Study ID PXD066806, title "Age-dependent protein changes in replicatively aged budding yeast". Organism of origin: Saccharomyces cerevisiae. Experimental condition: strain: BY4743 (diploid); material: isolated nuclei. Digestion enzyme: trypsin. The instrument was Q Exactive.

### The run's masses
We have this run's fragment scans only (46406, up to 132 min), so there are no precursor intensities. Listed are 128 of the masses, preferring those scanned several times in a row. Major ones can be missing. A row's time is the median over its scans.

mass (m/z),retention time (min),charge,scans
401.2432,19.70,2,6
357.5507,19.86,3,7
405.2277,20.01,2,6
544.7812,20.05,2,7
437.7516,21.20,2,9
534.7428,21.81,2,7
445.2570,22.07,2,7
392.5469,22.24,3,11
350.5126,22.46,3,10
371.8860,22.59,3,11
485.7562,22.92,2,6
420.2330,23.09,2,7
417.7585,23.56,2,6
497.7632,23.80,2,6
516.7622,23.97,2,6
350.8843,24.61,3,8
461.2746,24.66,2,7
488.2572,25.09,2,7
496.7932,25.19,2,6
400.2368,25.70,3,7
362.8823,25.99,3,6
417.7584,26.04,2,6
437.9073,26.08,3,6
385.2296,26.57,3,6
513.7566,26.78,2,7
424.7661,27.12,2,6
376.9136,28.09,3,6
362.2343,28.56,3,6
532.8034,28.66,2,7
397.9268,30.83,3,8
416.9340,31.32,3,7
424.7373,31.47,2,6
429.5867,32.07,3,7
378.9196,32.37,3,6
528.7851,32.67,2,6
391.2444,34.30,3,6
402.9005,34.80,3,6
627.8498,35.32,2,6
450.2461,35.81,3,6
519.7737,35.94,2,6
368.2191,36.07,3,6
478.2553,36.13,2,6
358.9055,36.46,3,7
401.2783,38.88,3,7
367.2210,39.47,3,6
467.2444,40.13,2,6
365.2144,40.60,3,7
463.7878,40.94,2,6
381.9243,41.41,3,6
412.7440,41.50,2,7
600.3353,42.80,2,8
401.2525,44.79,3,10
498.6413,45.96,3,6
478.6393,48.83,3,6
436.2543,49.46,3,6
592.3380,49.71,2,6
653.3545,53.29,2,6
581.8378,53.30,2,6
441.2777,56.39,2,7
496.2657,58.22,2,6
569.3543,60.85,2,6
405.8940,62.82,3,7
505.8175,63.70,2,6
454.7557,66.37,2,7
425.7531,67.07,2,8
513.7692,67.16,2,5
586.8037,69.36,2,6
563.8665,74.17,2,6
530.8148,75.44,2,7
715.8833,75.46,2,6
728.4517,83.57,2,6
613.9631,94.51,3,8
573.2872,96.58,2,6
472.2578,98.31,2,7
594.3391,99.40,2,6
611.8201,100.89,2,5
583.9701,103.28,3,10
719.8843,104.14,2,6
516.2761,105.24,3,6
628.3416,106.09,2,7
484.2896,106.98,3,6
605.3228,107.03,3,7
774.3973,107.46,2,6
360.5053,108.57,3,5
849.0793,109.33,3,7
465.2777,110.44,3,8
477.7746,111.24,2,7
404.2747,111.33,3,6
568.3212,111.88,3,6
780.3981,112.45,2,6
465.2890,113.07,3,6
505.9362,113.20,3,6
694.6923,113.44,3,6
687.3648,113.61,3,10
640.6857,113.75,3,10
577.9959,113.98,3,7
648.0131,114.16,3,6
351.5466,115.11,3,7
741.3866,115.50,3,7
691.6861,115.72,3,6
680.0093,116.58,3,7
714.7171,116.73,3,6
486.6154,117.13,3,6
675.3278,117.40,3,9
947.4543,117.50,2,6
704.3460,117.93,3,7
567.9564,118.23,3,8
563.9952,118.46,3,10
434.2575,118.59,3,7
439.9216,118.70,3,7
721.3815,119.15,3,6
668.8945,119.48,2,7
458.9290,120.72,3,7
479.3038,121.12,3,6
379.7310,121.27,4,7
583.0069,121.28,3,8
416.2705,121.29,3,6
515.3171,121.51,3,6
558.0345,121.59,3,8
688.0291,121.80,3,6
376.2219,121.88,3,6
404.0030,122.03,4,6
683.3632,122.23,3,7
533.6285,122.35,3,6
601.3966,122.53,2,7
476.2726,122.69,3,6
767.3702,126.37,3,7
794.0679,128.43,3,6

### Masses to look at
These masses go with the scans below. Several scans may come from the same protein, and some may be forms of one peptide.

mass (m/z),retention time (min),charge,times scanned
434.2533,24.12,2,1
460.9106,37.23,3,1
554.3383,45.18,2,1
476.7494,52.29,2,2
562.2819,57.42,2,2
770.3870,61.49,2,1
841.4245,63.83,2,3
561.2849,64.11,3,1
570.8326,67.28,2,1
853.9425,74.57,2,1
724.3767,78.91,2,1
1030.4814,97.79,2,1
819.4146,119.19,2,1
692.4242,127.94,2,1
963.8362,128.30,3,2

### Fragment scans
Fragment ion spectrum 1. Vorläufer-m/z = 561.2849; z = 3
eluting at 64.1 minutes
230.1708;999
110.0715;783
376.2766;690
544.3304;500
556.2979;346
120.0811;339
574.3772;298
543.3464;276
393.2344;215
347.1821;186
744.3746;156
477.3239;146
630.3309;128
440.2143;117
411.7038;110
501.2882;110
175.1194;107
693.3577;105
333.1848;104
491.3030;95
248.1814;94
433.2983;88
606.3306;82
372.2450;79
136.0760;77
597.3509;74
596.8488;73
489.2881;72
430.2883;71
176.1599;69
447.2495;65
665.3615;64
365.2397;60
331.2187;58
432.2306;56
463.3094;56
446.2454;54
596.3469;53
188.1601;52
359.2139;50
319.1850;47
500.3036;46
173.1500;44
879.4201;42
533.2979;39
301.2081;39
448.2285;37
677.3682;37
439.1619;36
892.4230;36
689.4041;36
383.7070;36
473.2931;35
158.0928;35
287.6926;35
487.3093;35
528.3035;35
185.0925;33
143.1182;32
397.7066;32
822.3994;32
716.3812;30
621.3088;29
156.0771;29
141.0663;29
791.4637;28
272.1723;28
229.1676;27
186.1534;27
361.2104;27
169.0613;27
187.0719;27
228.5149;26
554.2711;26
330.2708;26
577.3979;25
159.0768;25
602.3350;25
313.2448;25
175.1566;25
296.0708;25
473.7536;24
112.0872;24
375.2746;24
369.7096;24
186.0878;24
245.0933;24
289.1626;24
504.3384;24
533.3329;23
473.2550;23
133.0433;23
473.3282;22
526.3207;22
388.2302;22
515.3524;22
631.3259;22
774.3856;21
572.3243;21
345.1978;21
Peak labels:
mz,ion
376.2766,y1 +K(tmt)
491.3030,y2 +D
606.3306,y3 +D
677.3682,y4 +A
301.2081,b1 +(tmt)-A
372.2450,b2 +A
501.2882,b3 +E
630.3309,b4 +E
744.3746,b5 +N
774.3856,y5-NH3
473.2931,a3
602.3350,a4
716.3812,a5
120.0811,Imm-F
230.1708,whole tag
Peptide candidates:
1. (tmt)-AAEENFNADDK(tmt) - near certain, 99%
Protein: ATP-dependent 6-phosphofructokinase subunit beta (PFK2, P16862)

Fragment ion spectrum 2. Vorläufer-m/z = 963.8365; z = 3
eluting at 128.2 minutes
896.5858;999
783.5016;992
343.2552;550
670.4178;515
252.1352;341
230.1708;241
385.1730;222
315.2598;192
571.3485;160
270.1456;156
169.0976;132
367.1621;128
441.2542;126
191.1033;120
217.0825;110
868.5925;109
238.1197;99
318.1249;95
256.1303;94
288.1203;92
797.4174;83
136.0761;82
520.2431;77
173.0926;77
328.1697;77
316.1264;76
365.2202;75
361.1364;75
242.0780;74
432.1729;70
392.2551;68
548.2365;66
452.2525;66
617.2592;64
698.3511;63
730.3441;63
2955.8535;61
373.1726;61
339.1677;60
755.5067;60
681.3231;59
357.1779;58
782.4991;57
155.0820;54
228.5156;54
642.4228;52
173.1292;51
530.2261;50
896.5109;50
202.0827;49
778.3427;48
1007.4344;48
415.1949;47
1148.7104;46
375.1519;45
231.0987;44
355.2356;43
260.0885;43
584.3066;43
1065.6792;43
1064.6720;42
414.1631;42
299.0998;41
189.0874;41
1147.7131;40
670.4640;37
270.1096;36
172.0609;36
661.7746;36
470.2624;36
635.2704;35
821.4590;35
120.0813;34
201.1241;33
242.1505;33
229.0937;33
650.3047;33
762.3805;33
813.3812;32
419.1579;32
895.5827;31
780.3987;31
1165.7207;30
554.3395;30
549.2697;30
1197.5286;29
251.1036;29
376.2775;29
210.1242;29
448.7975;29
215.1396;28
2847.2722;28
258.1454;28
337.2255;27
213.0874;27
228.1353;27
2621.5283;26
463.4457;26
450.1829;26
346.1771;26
Peak labels:
mz,ion
191.1033,y2 +TA
450.1829,y5 +GSD
650.3047,y7 +SL
1197.5286,y12
343.2552,b1 +(tmt)-I
571.3485,b3 +PM
670.4178,b4 +V
783.5016,b5 +L
896.5858,b6 +I
1064.6720,b8 +PA
1165.7207,b9 +T
173.0926,y2-H2O
288.1203,y3-H2O
375.1519,y4-H2O
432.1729,y5-H2O
1147.7131,b9-H2O
315.2598,a1
642.4228,a4
755.5067,a5
868.5925,a6
155.0820,internal-PG
169.0976,internal-PA
173.1292,internal-LS-CO
189.0874,internal-DT-CO
201.1241,internal-LS
202.0827,internal-SN
213.0874,internal-TE-H2O
215.1396,internal-TL
217.0825,internal-DT
229.0937,internal-NN
231.0987,internal-TE
238.1197,internal-PGT-H2O
242.0780,internal-GSD-H2O
251.1036,internal-YS
252.1352,internal-PAT-H2O
256.1303,internal-PGT
258.1454,internal-SLG
260.0885,internal-GSD
270.1456,internal-PAT
316.1264,internal-SNN
328.1697,internal-PMV
361.1364,internal-GSDT
373.1726,internal-LGSD
385.1730,internal-PGTE
415.1949,internal-SNNV
441.2542,internal-PMVL
470.2624,internal-PATLS
548.2365,internal-PGTEY
554.3395,internal-PMVLI
584.3066,internal-PATLSN
635.2704,internal-PGTEYS
136.0761,Imm-Y
230.1708,whole tag
1065.6792,b8 isotope
1148.7104,b9-H2O isotope
Peptide candidates:
1. (tmt)-IPMVLIPATLSNNVPGTEYSLGSDTA - very likely, 90%
Protein: ATP-dependent 6-phosphofructokinase subunit beta (PFK2, P16862)

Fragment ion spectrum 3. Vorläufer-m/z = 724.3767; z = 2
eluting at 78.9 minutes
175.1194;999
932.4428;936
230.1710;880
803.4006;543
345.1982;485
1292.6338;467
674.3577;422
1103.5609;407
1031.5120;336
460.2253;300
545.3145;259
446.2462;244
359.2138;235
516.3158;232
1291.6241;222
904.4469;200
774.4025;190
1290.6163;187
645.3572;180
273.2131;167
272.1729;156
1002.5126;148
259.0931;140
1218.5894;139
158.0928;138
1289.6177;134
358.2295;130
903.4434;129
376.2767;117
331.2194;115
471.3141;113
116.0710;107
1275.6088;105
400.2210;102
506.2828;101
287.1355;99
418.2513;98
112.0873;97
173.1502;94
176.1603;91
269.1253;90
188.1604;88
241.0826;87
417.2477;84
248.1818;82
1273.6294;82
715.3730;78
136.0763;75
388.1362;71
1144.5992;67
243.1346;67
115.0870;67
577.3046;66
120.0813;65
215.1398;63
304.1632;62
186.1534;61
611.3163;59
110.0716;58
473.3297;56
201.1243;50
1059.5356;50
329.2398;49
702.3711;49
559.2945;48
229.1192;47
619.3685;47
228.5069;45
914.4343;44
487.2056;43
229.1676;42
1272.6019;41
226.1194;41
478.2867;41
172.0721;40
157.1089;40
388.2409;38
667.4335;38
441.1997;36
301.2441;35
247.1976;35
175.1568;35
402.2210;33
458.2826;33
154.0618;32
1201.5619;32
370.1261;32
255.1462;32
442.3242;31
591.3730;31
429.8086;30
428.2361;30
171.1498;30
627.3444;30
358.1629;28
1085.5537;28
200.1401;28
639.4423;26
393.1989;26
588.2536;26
Peak labels:
mz,ion
175.1194,y1 +R
304.1632,y2 +E
417.2477,y3 +L
516.3158,y4 +V
645.3572,y5 +E
774.4025,y6 +E
903.4434,y7 +E
1002.5126,y8 +V
1103.5609,y9 +T
345.1982,b1 +(tmt)-D
446.2462,b2 +T
545.3145,b3 +V
674.3577,b4 +E
803.4006,b5 +E
932.4428,b6 +E
1031.5120,b7 +V
1144.5992,b8 +L
1273.6294,b9 +E
157.1089,y1-H2O
158.0928,y1-NH3
287.1355,y2-NH3
400.2210,y3-NH3
627.3444,y5-H2O
1085.5537,y9-H2O
428.2361,b2-H2O
914.4343,b6-H2O
418.2513,a2
904.4469,a6
715.3730,prec-H2O^2+
201.1243,internal-TV
215.1398,internal-LE-CO
229.1192,internal-VE
241.0826,internal-EE-H2O
243.1346,internal-LE
259.0931,internal-EE
358.1629,internal-VEE
370.1261,internal-EEE-H2O
388.1362,internal-EEE
487.2056,internal-VEEE
112.0873,Imm-R-NH3
230.1710,whole tag
Peptide candidates:
1. (tmt)-DTVEEEVLER - near certain, 99%
Protein: Chromo domain-containing protein 1 (CHD1, P32657)

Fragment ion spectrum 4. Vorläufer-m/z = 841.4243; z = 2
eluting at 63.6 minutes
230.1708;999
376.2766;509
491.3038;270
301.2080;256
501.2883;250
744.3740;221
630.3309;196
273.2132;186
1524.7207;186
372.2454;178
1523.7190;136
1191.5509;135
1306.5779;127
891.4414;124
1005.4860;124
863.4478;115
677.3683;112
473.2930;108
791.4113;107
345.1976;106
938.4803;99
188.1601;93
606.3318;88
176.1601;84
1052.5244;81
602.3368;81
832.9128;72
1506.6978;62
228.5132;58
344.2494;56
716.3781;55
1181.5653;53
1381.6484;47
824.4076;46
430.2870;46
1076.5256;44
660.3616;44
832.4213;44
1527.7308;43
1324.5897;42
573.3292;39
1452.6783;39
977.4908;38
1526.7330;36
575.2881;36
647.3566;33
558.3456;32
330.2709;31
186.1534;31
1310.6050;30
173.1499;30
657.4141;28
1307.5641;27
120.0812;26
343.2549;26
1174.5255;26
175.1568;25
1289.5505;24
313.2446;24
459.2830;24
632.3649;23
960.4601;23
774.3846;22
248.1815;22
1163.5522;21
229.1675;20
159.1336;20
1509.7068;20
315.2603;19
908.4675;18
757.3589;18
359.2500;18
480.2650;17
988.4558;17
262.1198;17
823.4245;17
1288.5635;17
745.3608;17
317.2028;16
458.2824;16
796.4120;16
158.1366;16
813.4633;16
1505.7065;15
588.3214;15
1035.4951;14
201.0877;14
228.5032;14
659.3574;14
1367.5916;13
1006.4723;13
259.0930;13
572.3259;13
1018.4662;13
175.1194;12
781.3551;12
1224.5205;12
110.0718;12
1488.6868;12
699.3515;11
The same neutral mass as scan 1, in a different charge state and at about the same time. Shared peaks include that scan's b2, b3, b4, b5, y1, y2, y3 and y4.
Peak labels:
mz,ion
376.2766,y1 +K(tmt)
491.3038,y2 +D
606.3318,y3 +D
677.3683,y4 +A
791.4113,y5 +N
938.4803,y6 +F
1052.5244,y7 +N
1181.5653,y8 +E
1310.6050,y9 +E
1381.6484,y10 +A
301.2080,b1 +(tmt)-A
372.2454,b2 +A
501.2883,b3 +E
630.3309,b4 +E
744.3740,b5 +N
891.4414,b6 +F
1005.4860,b7 +N
1076.5256,b8 +A
1191.5509,b9 +D
1306.5779,b10 +D
359.2500,y1-NH3
588.3214,y3-H2O
659.3574,y4-H2O
774.3846,y5-NH3
1035.4951,y7-NH3
1163.5522,y8-H2O
988.4558,b7-NH3
1174.5255,b9-NH3
1288.5635,b10-H2O
1289.5505,b10-NH3
273.2132,a1
344.2494,a2
473.2930,a3
602.3368,a4
716.3781,a5
863.4478,a6
977.4908,a7
832.4213,prec-H2O^2+
832.9128,prec-NH3^2+
201.0877,internal-AE
259.0930,internal-EE
262.1198,internal-NF
120.0812,Imm-F
230.1708,whole tag
Peptide candidates:
1. (tmt)-AAEENFNADDK(tmt) - near certain, 99%
Protein: ATP-dependent 6-phosphofructokinase subunit beta (PFK2, P16862)

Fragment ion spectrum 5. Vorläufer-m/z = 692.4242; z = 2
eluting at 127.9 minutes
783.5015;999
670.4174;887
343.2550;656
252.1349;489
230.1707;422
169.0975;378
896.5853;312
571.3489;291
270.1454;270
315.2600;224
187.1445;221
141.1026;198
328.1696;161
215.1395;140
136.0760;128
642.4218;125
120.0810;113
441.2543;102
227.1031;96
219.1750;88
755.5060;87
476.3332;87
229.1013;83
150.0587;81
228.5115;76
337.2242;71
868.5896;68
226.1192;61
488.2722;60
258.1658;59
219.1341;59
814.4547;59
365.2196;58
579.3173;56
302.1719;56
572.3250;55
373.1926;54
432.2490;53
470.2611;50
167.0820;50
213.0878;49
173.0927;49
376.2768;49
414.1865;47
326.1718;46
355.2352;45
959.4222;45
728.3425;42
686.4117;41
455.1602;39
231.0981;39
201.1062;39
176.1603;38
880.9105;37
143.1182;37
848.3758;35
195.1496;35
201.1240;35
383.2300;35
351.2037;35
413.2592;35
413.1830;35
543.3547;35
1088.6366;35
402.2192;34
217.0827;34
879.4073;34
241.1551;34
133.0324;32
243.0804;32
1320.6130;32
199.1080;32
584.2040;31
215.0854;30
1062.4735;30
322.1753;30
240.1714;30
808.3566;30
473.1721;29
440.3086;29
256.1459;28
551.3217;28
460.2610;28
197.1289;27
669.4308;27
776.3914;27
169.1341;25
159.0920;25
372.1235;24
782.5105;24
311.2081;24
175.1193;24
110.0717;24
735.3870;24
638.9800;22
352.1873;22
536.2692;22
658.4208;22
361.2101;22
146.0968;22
Relative to scan 2, the neutral mass is about 1505.65 Da lighter. The peaks in common include that scan's b1, b3, b4, b5 and b6.
Peak labels:
mz,ion
219.1341,y2 +LS
488.2722,y5 +PAT
343.2550,b1 +(tmt)-I
440.3086,b2 +P
571.3489,b3 +M
670.4174,b4 +V
783.5015,b5 +L
896.5853,b6 +I
201.1240,y2-H2O
302.1719,y3-H2O
470.2611,y5-H2O
315.2600,a1
543.3547,a3
642.4218,a4
755.5060,a5
868.5896,a6
252.1349,internal-PAT-H2O
270.1454,internal-PAT
328.1696,internal-PMV
383.2300,internal-IPAT
441.2543,internal-PMVL
230.1707,whole tag
Peptide candidates:
1. (tmt)-IPMVLIPATLS - near certain, 99%
Protein: ATP-dependent 6-phosphofructokinase subunit beta (PFK2, P16862)

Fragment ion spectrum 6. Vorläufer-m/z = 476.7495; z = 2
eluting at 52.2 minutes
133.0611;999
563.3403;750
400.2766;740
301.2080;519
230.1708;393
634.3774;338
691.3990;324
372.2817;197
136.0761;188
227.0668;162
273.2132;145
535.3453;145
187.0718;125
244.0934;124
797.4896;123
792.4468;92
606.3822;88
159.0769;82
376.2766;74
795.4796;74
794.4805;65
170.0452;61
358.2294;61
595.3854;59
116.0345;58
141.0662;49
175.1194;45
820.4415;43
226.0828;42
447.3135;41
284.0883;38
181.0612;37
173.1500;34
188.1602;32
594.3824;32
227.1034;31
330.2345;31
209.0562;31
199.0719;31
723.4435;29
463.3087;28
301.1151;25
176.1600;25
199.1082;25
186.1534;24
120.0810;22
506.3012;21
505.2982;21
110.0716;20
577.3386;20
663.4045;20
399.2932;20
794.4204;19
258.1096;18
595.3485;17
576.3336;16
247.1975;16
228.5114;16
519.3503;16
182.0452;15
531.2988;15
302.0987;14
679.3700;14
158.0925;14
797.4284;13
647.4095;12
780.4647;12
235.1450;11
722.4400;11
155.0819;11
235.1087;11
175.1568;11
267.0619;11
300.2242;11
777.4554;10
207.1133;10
Peak labels:
mz,ion
133.0611,y1 +N
301.2080,b1 +(tmt)-A
400.2766,b2 +V
563.3403,b3 +Y
634.3774,b4 +A
691.3990,b5 +G
820.4415,b6 +E
116.0345,y1-NH3
244.0934,y2-H2O
301.1151,y3-H2O
302.0987,y3-NH3
273.2132,a1
372.2817,a2
535.3453,a3
606.3822,a4
663.4045,a5
792.4468,a6
159.0769,internal-GE-CO
187.0718,internal-GE
207.1133,internal-YA-CO
235.1087,internal-YA
258.1096,internal-AGE
136.0761,Imm-Y
230.1708,whole tag
Peptide candidates:
1. (tmt)-AVYAGEN - very likely, 95%
Protein: Enolase 2 (ENO2, P00925)

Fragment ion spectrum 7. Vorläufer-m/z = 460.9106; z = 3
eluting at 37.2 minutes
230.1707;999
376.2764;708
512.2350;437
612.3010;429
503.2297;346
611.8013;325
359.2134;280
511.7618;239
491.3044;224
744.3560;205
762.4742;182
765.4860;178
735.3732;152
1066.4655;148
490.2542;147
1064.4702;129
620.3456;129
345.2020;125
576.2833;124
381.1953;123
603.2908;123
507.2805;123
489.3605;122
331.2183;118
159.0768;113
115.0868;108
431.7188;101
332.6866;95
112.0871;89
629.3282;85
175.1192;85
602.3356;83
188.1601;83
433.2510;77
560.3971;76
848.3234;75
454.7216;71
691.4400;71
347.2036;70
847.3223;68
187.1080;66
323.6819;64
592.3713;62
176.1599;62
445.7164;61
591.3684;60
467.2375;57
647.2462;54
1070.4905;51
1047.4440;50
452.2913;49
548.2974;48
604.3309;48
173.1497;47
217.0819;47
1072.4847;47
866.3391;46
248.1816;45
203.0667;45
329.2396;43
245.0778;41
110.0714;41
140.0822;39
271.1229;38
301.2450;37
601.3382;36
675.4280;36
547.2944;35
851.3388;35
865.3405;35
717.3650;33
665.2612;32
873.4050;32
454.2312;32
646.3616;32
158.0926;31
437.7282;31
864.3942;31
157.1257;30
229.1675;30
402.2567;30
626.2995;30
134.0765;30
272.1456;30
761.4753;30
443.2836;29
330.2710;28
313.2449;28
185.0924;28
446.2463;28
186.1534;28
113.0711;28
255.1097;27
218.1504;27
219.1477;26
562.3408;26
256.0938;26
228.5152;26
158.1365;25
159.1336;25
Peak labels:
mz,ion
376.2764,y1 +K(tmt)
491.3044,y2 +D
620.3456,y3 +E
735.3732,y4 +D
511.7618,y6^2+ +MR
359.2134,b1 +(tmt)-E
490.2542,b2 +M
646.3616,b3 +R
323.6819,b3^2+
381.1953,b4^2+ +D
445.7164,b5^2+ +E
503.2297,b6^2+ +D
602.3356,y3-H2O
717.3650,y4-H2O
437.7282,y5-NH3^2+
629.3282,b3-NH3
744.3560,b4-NH3
873.4050,b5-NH3
331.2183,a1
112.0871,Imm-R-NH3
230.1707,whole tag
Peptide candidates:
1. (tmt)-EMRDEDK(tmt) - near certain, 99%
Protein: Enolase 2 (ENO2, P00925)

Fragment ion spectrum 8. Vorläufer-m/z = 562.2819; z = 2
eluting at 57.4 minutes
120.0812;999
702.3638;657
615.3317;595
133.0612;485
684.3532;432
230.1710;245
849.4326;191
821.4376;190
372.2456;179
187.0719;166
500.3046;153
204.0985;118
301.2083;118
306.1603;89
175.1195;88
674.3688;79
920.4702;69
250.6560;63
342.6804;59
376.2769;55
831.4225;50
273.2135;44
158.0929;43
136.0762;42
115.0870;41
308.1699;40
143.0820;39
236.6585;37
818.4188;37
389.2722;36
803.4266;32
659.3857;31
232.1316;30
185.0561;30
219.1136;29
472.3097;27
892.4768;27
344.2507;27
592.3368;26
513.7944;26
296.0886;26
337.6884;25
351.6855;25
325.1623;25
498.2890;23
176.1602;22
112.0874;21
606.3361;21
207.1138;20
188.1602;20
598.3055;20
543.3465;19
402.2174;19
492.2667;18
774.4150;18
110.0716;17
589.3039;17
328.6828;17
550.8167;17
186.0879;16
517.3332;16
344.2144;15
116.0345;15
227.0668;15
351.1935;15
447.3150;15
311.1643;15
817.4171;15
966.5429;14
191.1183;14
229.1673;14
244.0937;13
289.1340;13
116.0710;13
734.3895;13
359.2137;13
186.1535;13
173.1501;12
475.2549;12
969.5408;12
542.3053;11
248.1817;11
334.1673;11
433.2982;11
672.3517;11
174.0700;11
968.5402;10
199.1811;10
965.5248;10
Peak labels:
mz,ion
133.0612,y1 +N
204.0985,y2 +A
301.2083,b1 +(tmt)-A
372.2456,b2 +A
500.3046,b3 +Q
615.3317,b4 +D
702.3638,b5 +S
849.4326,b6 +F
920.4702,b7 +A
116.0345,y1-NH3
186.0879,y2-H2O
187.0719,y2-NH3
598.3055,b4-NH3
684.3532,b5-H2O
831.4225,b6-H2O
273.2135,a1
344.2507,a2
472.3097,a3
674.3688,a5
821.4376,a6
892.4768,a7
115.0870,internal-AA-CO
143.0820,internal-AA
191.1183,internal-FA-CO
219.1136,internal-FA
244.0937,internal-QD
120.0812,Imm-F
230.1710,whole tag
Peptide candidates:
1. (tmt)-AAQDSFAAN - near certain, 99%
Protein: Enolase 2 (ENO2, P00925)

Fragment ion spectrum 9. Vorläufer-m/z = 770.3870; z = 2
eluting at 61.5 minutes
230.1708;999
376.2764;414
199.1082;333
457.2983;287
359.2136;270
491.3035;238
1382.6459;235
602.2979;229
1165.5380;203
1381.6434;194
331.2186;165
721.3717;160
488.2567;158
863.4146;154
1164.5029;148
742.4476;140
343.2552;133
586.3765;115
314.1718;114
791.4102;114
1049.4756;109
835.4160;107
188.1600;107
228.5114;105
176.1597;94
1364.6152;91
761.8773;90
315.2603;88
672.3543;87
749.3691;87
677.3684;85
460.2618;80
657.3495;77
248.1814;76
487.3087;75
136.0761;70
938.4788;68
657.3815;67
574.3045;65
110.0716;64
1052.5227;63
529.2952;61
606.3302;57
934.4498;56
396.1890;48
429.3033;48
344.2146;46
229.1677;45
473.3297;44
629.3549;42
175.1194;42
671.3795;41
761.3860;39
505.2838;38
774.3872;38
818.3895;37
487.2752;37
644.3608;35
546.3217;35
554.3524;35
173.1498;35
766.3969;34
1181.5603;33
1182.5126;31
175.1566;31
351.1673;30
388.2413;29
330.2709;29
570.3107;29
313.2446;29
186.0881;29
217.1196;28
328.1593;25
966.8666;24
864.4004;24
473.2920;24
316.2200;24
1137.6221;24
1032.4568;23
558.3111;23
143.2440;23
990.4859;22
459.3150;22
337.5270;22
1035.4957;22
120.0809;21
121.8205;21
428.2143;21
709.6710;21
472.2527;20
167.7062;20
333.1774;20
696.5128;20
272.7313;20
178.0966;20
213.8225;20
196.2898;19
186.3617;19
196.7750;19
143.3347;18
Against scan 1, the neutral mass is about 142.07 Da lighter. Shared peaks include scan 1's y1, y2, y3 and y4. Shifted by that mass: scan 1's b3 to 359.2136 (b1 here), b4 to 488.2567 (b2 here), b5 to 602.2979 (b3 here).
Peak labels:
mz,ion
376.2764,y1 +K(tmt)
491.3035,y2 +D
606.3302,y3 +D
677.3684,y4 +A
791.4102,y5 +N
938.4788,y6 +F
1052.5227,y7 +N
1181.5603,y8 +E
359.2136,b1 +(tmt)-E
488.2567,b2 +E
602.2979,b3 +N
749.3691,b4 +F
863.4146,b5 +N
934.4498,b6 +A
1049.4756,b7 +D
1164.5029,b8 +D
473.2920,y2-H2O
774.3872,y5-NH3
1035.4957,y7-NH3
1032.4568,b7-NH3
331.2186,a1
460.2618,a2
574.3045,a3
721.3717,a4
835.4160,a5
761.3860,prec-H2O^2+
761.8773,prec-NH3^2+
120.0809,Imm-F
230.1708,whole tag
Peptide candidates:
1. (tmt)-EENFNADDK(tmt) - near certain, 99%
Protein: ATP-dependent 6-phosphofructokinase subunit beta (PFK2, P16862)

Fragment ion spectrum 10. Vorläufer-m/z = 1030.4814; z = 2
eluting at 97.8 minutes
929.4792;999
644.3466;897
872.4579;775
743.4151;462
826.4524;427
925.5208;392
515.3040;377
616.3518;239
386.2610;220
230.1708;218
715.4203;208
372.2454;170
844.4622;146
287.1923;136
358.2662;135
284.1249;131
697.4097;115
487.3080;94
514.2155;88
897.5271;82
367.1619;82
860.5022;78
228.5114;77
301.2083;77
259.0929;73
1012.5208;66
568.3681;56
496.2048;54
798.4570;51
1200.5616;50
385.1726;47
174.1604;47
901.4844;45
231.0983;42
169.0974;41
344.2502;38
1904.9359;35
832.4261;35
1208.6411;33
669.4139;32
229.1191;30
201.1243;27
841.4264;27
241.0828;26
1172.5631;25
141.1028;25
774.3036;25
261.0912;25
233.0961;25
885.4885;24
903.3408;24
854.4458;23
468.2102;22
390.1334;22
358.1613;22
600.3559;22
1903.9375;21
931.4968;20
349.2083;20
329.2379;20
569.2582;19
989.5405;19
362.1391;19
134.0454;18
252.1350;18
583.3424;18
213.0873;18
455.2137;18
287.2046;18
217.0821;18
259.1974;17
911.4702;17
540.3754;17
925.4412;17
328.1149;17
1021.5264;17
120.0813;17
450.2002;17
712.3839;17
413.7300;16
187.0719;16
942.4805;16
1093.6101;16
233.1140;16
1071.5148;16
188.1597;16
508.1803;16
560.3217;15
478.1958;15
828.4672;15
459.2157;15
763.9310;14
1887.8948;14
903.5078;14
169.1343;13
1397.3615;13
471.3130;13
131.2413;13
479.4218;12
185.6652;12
Peak labels:
mz,ion
134.0454,y1 +D
233.1140,y2 +V
301.2083,b1 +(tmt)-A
372.2454,b2 +A
568.3681,b4 +PV
697.4097,b5 +E
826.4524,b6 +E
925.5208,b7 +V
1093.6101,b9 +PA
1208.6411,b10 +D
344.2502,a2
540.3754,a4
669.4139,a5
798.4570,a6
897.5271,a7
230.1708,whole tag
Peptide candidates:
1. (tmt)-AAPVEEVPADTEMEEVD - near certain, 99%
Protein: ATP-dependent molecular chaperone HSP82 (HSP82, P02829)

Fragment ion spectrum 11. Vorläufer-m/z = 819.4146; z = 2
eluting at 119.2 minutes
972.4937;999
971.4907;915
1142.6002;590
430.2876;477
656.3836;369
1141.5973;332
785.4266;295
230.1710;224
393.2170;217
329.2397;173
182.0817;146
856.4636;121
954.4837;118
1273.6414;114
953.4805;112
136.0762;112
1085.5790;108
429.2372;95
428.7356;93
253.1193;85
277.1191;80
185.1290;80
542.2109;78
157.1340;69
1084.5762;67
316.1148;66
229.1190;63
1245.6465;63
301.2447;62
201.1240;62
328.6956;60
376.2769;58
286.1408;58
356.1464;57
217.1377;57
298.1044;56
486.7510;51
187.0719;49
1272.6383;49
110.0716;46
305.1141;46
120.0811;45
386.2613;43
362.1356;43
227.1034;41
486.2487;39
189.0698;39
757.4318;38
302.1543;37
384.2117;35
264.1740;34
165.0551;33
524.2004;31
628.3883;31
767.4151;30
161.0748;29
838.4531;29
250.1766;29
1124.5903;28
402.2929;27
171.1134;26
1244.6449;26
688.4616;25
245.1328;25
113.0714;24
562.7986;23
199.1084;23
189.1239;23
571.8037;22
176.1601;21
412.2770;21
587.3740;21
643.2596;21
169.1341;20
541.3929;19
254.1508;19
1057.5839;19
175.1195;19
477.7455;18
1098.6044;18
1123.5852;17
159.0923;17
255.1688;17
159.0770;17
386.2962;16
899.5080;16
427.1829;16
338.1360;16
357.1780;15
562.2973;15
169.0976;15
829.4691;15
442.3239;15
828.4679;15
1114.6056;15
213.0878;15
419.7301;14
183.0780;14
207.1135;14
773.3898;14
Peak labels:
mz,ion
182.0817,y1 +Y
253.1193,y2 +A
329.2397,b1 +(tmt)-V
430.2876,b2 +T
656.3836,b4 +PE
785.4266,b5 +E
856.4636,b6 +A
971.4907,b7 +D
1084.5762,b8 +L
1141.5973,b9 +G
1272.6383,b10 +M
412.2770,b2-H2O
767.4151,b5-H2O
838.4531,b6-H2O
953.4805,b7-H2O
1123.5852,b9-H2O
301.2447,a1
402.2929,a2
628.3883,a4
757.4318,a5
828.4679,a6
1244.6449,a10
157.1340,internal-IA-CO
159.0770,internal-AD-CO
161.0748,internal-GM-CO
171.1134,internal-LG
185.1290,internal-IA
187.0719,internal-AD
189.0698,internal-GM
199.1084,internal-TP
201.1240,internal-DL-CO
217.1377,internal-MI-CO
227.1034,internal-PE
229.1190,internal-DL
245.1328,internal-MI
286.1408,internal-DLG
298.1044,internal-EAD-H2O
302.1543,internal-LGM
316.1148,internal-EAD
338.1360,internal-PEE-H2O
356.1464,internal-PEE
357.1780,internal-ADLG
427.1829,internal-PEEA
542.2109,internal-PEEAD
136.0762,Imm-Y
230.1710,whole tag
829.4691,a6 isotope
954.4837,b7-H2O isotope
972.4937,b7 isotope
Peptide candidates:
1. (tmt)-VTPEEADLGMIAY - near certain, 99%
Protein: ATP-dependent 6-phosphofructokinase subunit beta (PFK2, P16862)

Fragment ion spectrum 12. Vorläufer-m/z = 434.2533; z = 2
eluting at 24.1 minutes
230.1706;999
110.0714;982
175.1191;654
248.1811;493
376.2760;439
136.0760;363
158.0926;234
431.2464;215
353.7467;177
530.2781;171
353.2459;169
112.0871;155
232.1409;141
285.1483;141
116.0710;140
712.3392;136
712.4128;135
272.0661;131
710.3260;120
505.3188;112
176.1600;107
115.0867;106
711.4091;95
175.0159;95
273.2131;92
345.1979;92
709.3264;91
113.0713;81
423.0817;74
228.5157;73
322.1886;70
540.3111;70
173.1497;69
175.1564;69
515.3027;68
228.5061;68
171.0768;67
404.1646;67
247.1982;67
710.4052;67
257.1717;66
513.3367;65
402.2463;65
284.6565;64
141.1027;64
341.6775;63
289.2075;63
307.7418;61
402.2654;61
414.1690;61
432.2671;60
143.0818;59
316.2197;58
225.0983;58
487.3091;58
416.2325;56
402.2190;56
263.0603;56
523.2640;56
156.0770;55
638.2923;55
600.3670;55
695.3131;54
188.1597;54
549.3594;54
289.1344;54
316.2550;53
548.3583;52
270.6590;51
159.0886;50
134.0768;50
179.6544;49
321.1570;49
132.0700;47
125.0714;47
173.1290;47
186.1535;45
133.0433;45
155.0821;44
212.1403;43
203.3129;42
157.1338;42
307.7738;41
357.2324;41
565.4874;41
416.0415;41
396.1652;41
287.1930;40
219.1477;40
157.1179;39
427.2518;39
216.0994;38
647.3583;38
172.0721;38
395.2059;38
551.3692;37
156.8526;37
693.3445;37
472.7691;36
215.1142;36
Peak labels: none made
Peptide candidates: no confident match

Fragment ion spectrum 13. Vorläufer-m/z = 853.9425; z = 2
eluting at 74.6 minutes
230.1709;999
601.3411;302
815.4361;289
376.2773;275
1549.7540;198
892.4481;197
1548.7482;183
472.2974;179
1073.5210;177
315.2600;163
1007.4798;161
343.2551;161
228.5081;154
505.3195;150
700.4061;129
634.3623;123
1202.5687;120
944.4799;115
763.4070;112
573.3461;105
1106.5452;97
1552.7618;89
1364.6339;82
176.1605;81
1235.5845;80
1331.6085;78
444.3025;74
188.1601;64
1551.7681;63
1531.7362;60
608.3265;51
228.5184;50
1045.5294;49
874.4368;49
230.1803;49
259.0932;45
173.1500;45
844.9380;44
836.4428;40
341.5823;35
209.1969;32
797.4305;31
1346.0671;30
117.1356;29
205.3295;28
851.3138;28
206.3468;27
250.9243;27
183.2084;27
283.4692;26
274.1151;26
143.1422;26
Peak labels:
mz,ion
376.2773,y1 +K(tmt)
505.3195,y2 +E
634.3623,y3 +E
763.4070,y4 +E
892.4481,y5 +E
1007.4798,y6 +D
1106.5452,y7 +V
1235.5845,y8 +E
1364.6339,y9 +E
343.2551,b1 +(tmt)-L
472.2974,b2 +E
601.3411,b3 +E
700.4061,b4 +V
815.4361,b5 +D
944.4799,b6 +E
1073.5210,b7 +E
1202.5687,b8 +E
1331.6085,b9 +E
874.4368,y5-H2O
797.4305,b5-H2O
315.2600,a1
444.3025,a2
573.3461,a3
1045.5294,a7
844.9380,prec-H2O^2+
259.0932,internal-EE
230.1709,whole tag
Peptide candidates:
1. (tmt)-LEEVDEEEEK(tmt) - near certain, 99%
Protein: ATP-dependent molecular chaperone HSP82 (HSP82, P02829)

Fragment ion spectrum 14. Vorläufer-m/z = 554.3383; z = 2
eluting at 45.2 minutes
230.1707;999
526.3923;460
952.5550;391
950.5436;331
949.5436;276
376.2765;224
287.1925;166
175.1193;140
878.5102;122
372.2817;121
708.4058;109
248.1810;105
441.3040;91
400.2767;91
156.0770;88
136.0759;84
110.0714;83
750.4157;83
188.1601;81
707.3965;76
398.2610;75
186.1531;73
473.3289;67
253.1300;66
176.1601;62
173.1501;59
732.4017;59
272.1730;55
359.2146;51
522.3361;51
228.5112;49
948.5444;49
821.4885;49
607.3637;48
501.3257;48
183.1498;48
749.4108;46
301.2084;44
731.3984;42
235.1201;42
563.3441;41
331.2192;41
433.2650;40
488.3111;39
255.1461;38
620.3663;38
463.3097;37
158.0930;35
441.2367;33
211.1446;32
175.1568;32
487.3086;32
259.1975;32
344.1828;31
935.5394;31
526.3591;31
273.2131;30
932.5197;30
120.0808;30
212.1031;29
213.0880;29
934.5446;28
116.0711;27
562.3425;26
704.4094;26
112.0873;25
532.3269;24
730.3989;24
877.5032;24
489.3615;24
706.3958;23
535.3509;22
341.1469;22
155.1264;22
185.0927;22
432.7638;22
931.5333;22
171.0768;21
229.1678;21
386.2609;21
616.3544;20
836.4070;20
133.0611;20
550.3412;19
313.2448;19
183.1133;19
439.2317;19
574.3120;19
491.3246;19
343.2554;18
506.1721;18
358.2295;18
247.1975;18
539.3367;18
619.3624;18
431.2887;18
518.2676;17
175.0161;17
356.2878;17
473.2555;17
Peak labels:
mz,ion
376.2765,y1 +K(tmt)
463.3097,y2 +S
550.3412,y3 +S
607.3637,y4 +G
708.4058,y5 +T
821.4885,y6 +I
287.1925,b1 +(tmt)-G
400.2767,b2 +I
501.3257,b3 +T
532.3269,y3-H2O
259.1975,a1
372.2817,a2
473.3289,a3
230.1707,whole tag
Peptide candidates:
1. (tmt)-GITGSSK(tmt) - near certain, 99%
Protein: Chromo domain-containing protein 1 (CHD1, P32657)

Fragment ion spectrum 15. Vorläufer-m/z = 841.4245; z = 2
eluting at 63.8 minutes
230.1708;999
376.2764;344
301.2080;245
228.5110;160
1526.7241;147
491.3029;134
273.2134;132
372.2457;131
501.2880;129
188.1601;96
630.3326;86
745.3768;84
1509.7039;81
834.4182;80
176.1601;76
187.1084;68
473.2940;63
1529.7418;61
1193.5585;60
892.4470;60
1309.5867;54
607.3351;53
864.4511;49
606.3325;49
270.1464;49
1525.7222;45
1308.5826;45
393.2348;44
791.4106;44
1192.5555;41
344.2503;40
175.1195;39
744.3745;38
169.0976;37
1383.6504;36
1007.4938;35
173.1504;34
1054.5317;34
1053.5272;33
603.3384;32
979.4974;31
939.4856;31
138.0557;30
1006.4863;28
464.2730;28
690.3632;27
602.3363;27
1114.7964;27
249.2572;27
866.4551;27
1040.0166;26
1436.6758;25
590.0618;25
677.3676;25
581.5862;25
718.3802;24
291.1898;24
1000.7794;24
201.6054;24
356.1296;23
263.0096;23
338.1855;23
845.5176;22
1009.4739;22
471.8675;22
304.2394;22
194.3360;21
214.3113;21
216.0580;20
The same precursor as scan 4 and at about the same time. Shared peaks include that scan's b3, b4, b5, y1, y2, y3, y4 and y5.
Peak labels:
mz,ion
376.2764,y1 +K(tmt)
491.3029,y2 +D
606.3325,y3 +D
677.3676,y4 +A
791.4106,y5 +N
301.2080,b1 +(tmt)-A
372.2457,b2 +A
501.2880,b3 +E
630.3326,b4 +E
744.3745,b5 +N
273.2134,a1
344.2503,a2
473.2940,a3
602.3363,a4
230.1708,whole tag
Peptide candidates:
1. (tmt)-AAEENFNADDK(tmt) - near certain, 99%
Protein: ATP-dependent 6-phosphofructokinase subunit beta (PFK2, P16862)

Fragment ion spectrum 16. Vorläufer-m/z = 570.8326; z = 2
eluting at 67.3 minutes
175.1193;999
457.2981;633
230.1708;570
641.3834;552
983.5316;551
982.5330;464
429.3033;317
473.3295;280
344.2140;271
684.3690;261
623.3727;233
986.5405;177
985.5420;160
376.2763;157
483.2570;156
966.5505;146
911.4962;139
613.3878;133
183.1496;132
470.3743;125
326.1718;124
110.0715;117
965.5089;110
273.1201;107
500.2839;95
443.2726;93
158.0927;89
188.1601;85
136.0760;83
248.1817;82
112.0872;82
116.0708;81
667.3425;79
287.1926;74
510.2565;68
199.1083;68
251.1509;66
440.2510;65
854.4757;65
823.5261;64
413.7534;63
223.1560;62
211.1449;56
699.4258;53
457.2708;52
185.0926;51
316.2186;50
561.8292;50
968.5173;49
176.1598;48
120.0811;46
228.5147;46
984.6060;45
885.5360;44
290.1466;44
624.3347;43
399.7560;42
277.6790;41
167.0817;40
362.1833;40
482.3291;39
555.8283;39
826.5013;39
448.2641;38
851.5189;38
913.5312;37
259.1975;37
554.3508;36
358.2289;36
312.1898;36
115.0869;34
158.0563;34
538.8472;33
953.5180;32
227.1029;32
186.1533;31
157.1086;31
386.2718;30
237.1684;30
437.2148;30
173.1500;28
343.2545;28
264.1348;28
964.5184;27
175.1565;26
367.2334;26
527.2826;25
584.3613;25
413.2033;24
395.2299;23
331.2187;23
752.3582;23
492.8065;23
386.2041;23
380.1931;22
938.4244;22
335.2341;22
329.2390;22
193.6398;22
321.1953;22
Peak labels:
mz,ion
175.1193,y1 +R
290.1466,y2 +D
500.2839,y4 +PI
684.3690,y6 +PS
854.4757,y8 +GL
287.1926,b1 +(tmt)-G
344.2140,b2 +G
457.2981,b3 +L
554.3508,b4 +P
641.3834,b5 +S
851.5189,b7 +PI
966.5505,b8 +D
157.1086,y1-H2O
158.0927,y1-NH3
273.1201,y2-NH3
386.2041,y3-NH3
483.2570,y4-NH3
667.3425,y6-NH3
623.3727,b5-H2O
259.1975,a1
316.2186,a2
429.3033,a3
613.3878,a5
823.5261,a7
561.8292,prec-H2O^2+
167.0817,internal-PS-H2O
183.1496,internal-LP-CO
185.0926,internal-PS
211.1449,internal-LP
326.1718,internal-PID
395.2299,internal-LPSP
413.2033,internal-SPID
510.2565,internal-PSPID
112.0872,Imm-R-NH3
230.1708,whole tag
Peptide candidates:
1. (tmt)-GGLPSPIDR - near certain, 99%
Protein: ATP-dependent 6-phosphofructokinase subunit beta (PFK2, P16862)

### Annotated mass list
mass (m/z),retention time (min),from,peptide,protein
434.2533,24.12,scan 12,not assigned,-
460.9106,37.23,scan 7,(tmt)-EMRDEDK(tmt),ENO2
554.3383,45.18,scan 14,(tmt)-GITGSSK(tmt),CHD1
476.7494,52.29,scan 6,(tmt)-AVYAGEN,ENO2
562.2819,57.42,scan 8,(tmt)-AAQDSFAAN,ENO2
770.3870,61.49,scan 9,(tmt)-EENFNADDK(tmt),PFK2
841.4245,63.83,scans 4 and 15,(tmt)-AAEENFNADDK(tmt),PFK2
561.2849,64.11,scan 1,(tmt)-AAEENFNADDK(tmt),PFK2
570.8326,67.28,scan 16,(tmt)-GGLPSPIDR,PFK2
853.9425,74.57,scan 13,(tmt)-LEEVDEEEEK(tmt),HSP82
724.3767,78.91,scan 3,(tmt)-DTVEEEVLER,CHD1
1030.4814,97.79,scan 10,(tmt)-AAPVEEVPADTEMEEVD,HSP82
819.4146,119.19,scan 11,(tmt)-VTPEEADLGMIAY,PFK2
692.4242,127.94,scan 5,(tmt)-IPMVLIPATLS,PFK2
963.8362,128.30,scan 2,(tmt)-IPMVLIPATLSNNVPGTEYSLGSDTA,PFK2

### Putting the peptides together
- Scans 1, 2, 4, 5, 9, 11, 15 and 16: 6 peptides of ATP-dependent 6-phosphofructokinase subunit beta (PFK2, P16862). These scans cover residues 659-671, 708-733, 857-865 and 891-901 of its 959 residues.
- Scans 3 and 14: 2 peptides of Chromo domain-containing protein 1 (CHD1, P32657). These scans cover residues 823-832 and 1239-1245 of its 1468 residues.
- Scans 6, 7 and 8: 3 peptides of Enolase 2 (ENO2, P00925). These scans cover residues 48-54, 359-367 and 424-430 of its 437 residues.
- Scans 10 and 13: 2 peptides of ATP-dependent molecular chaperone HSP82 (HSP82, P02829). These scans cover residues 244-253 and 693-709 of its 709 residues.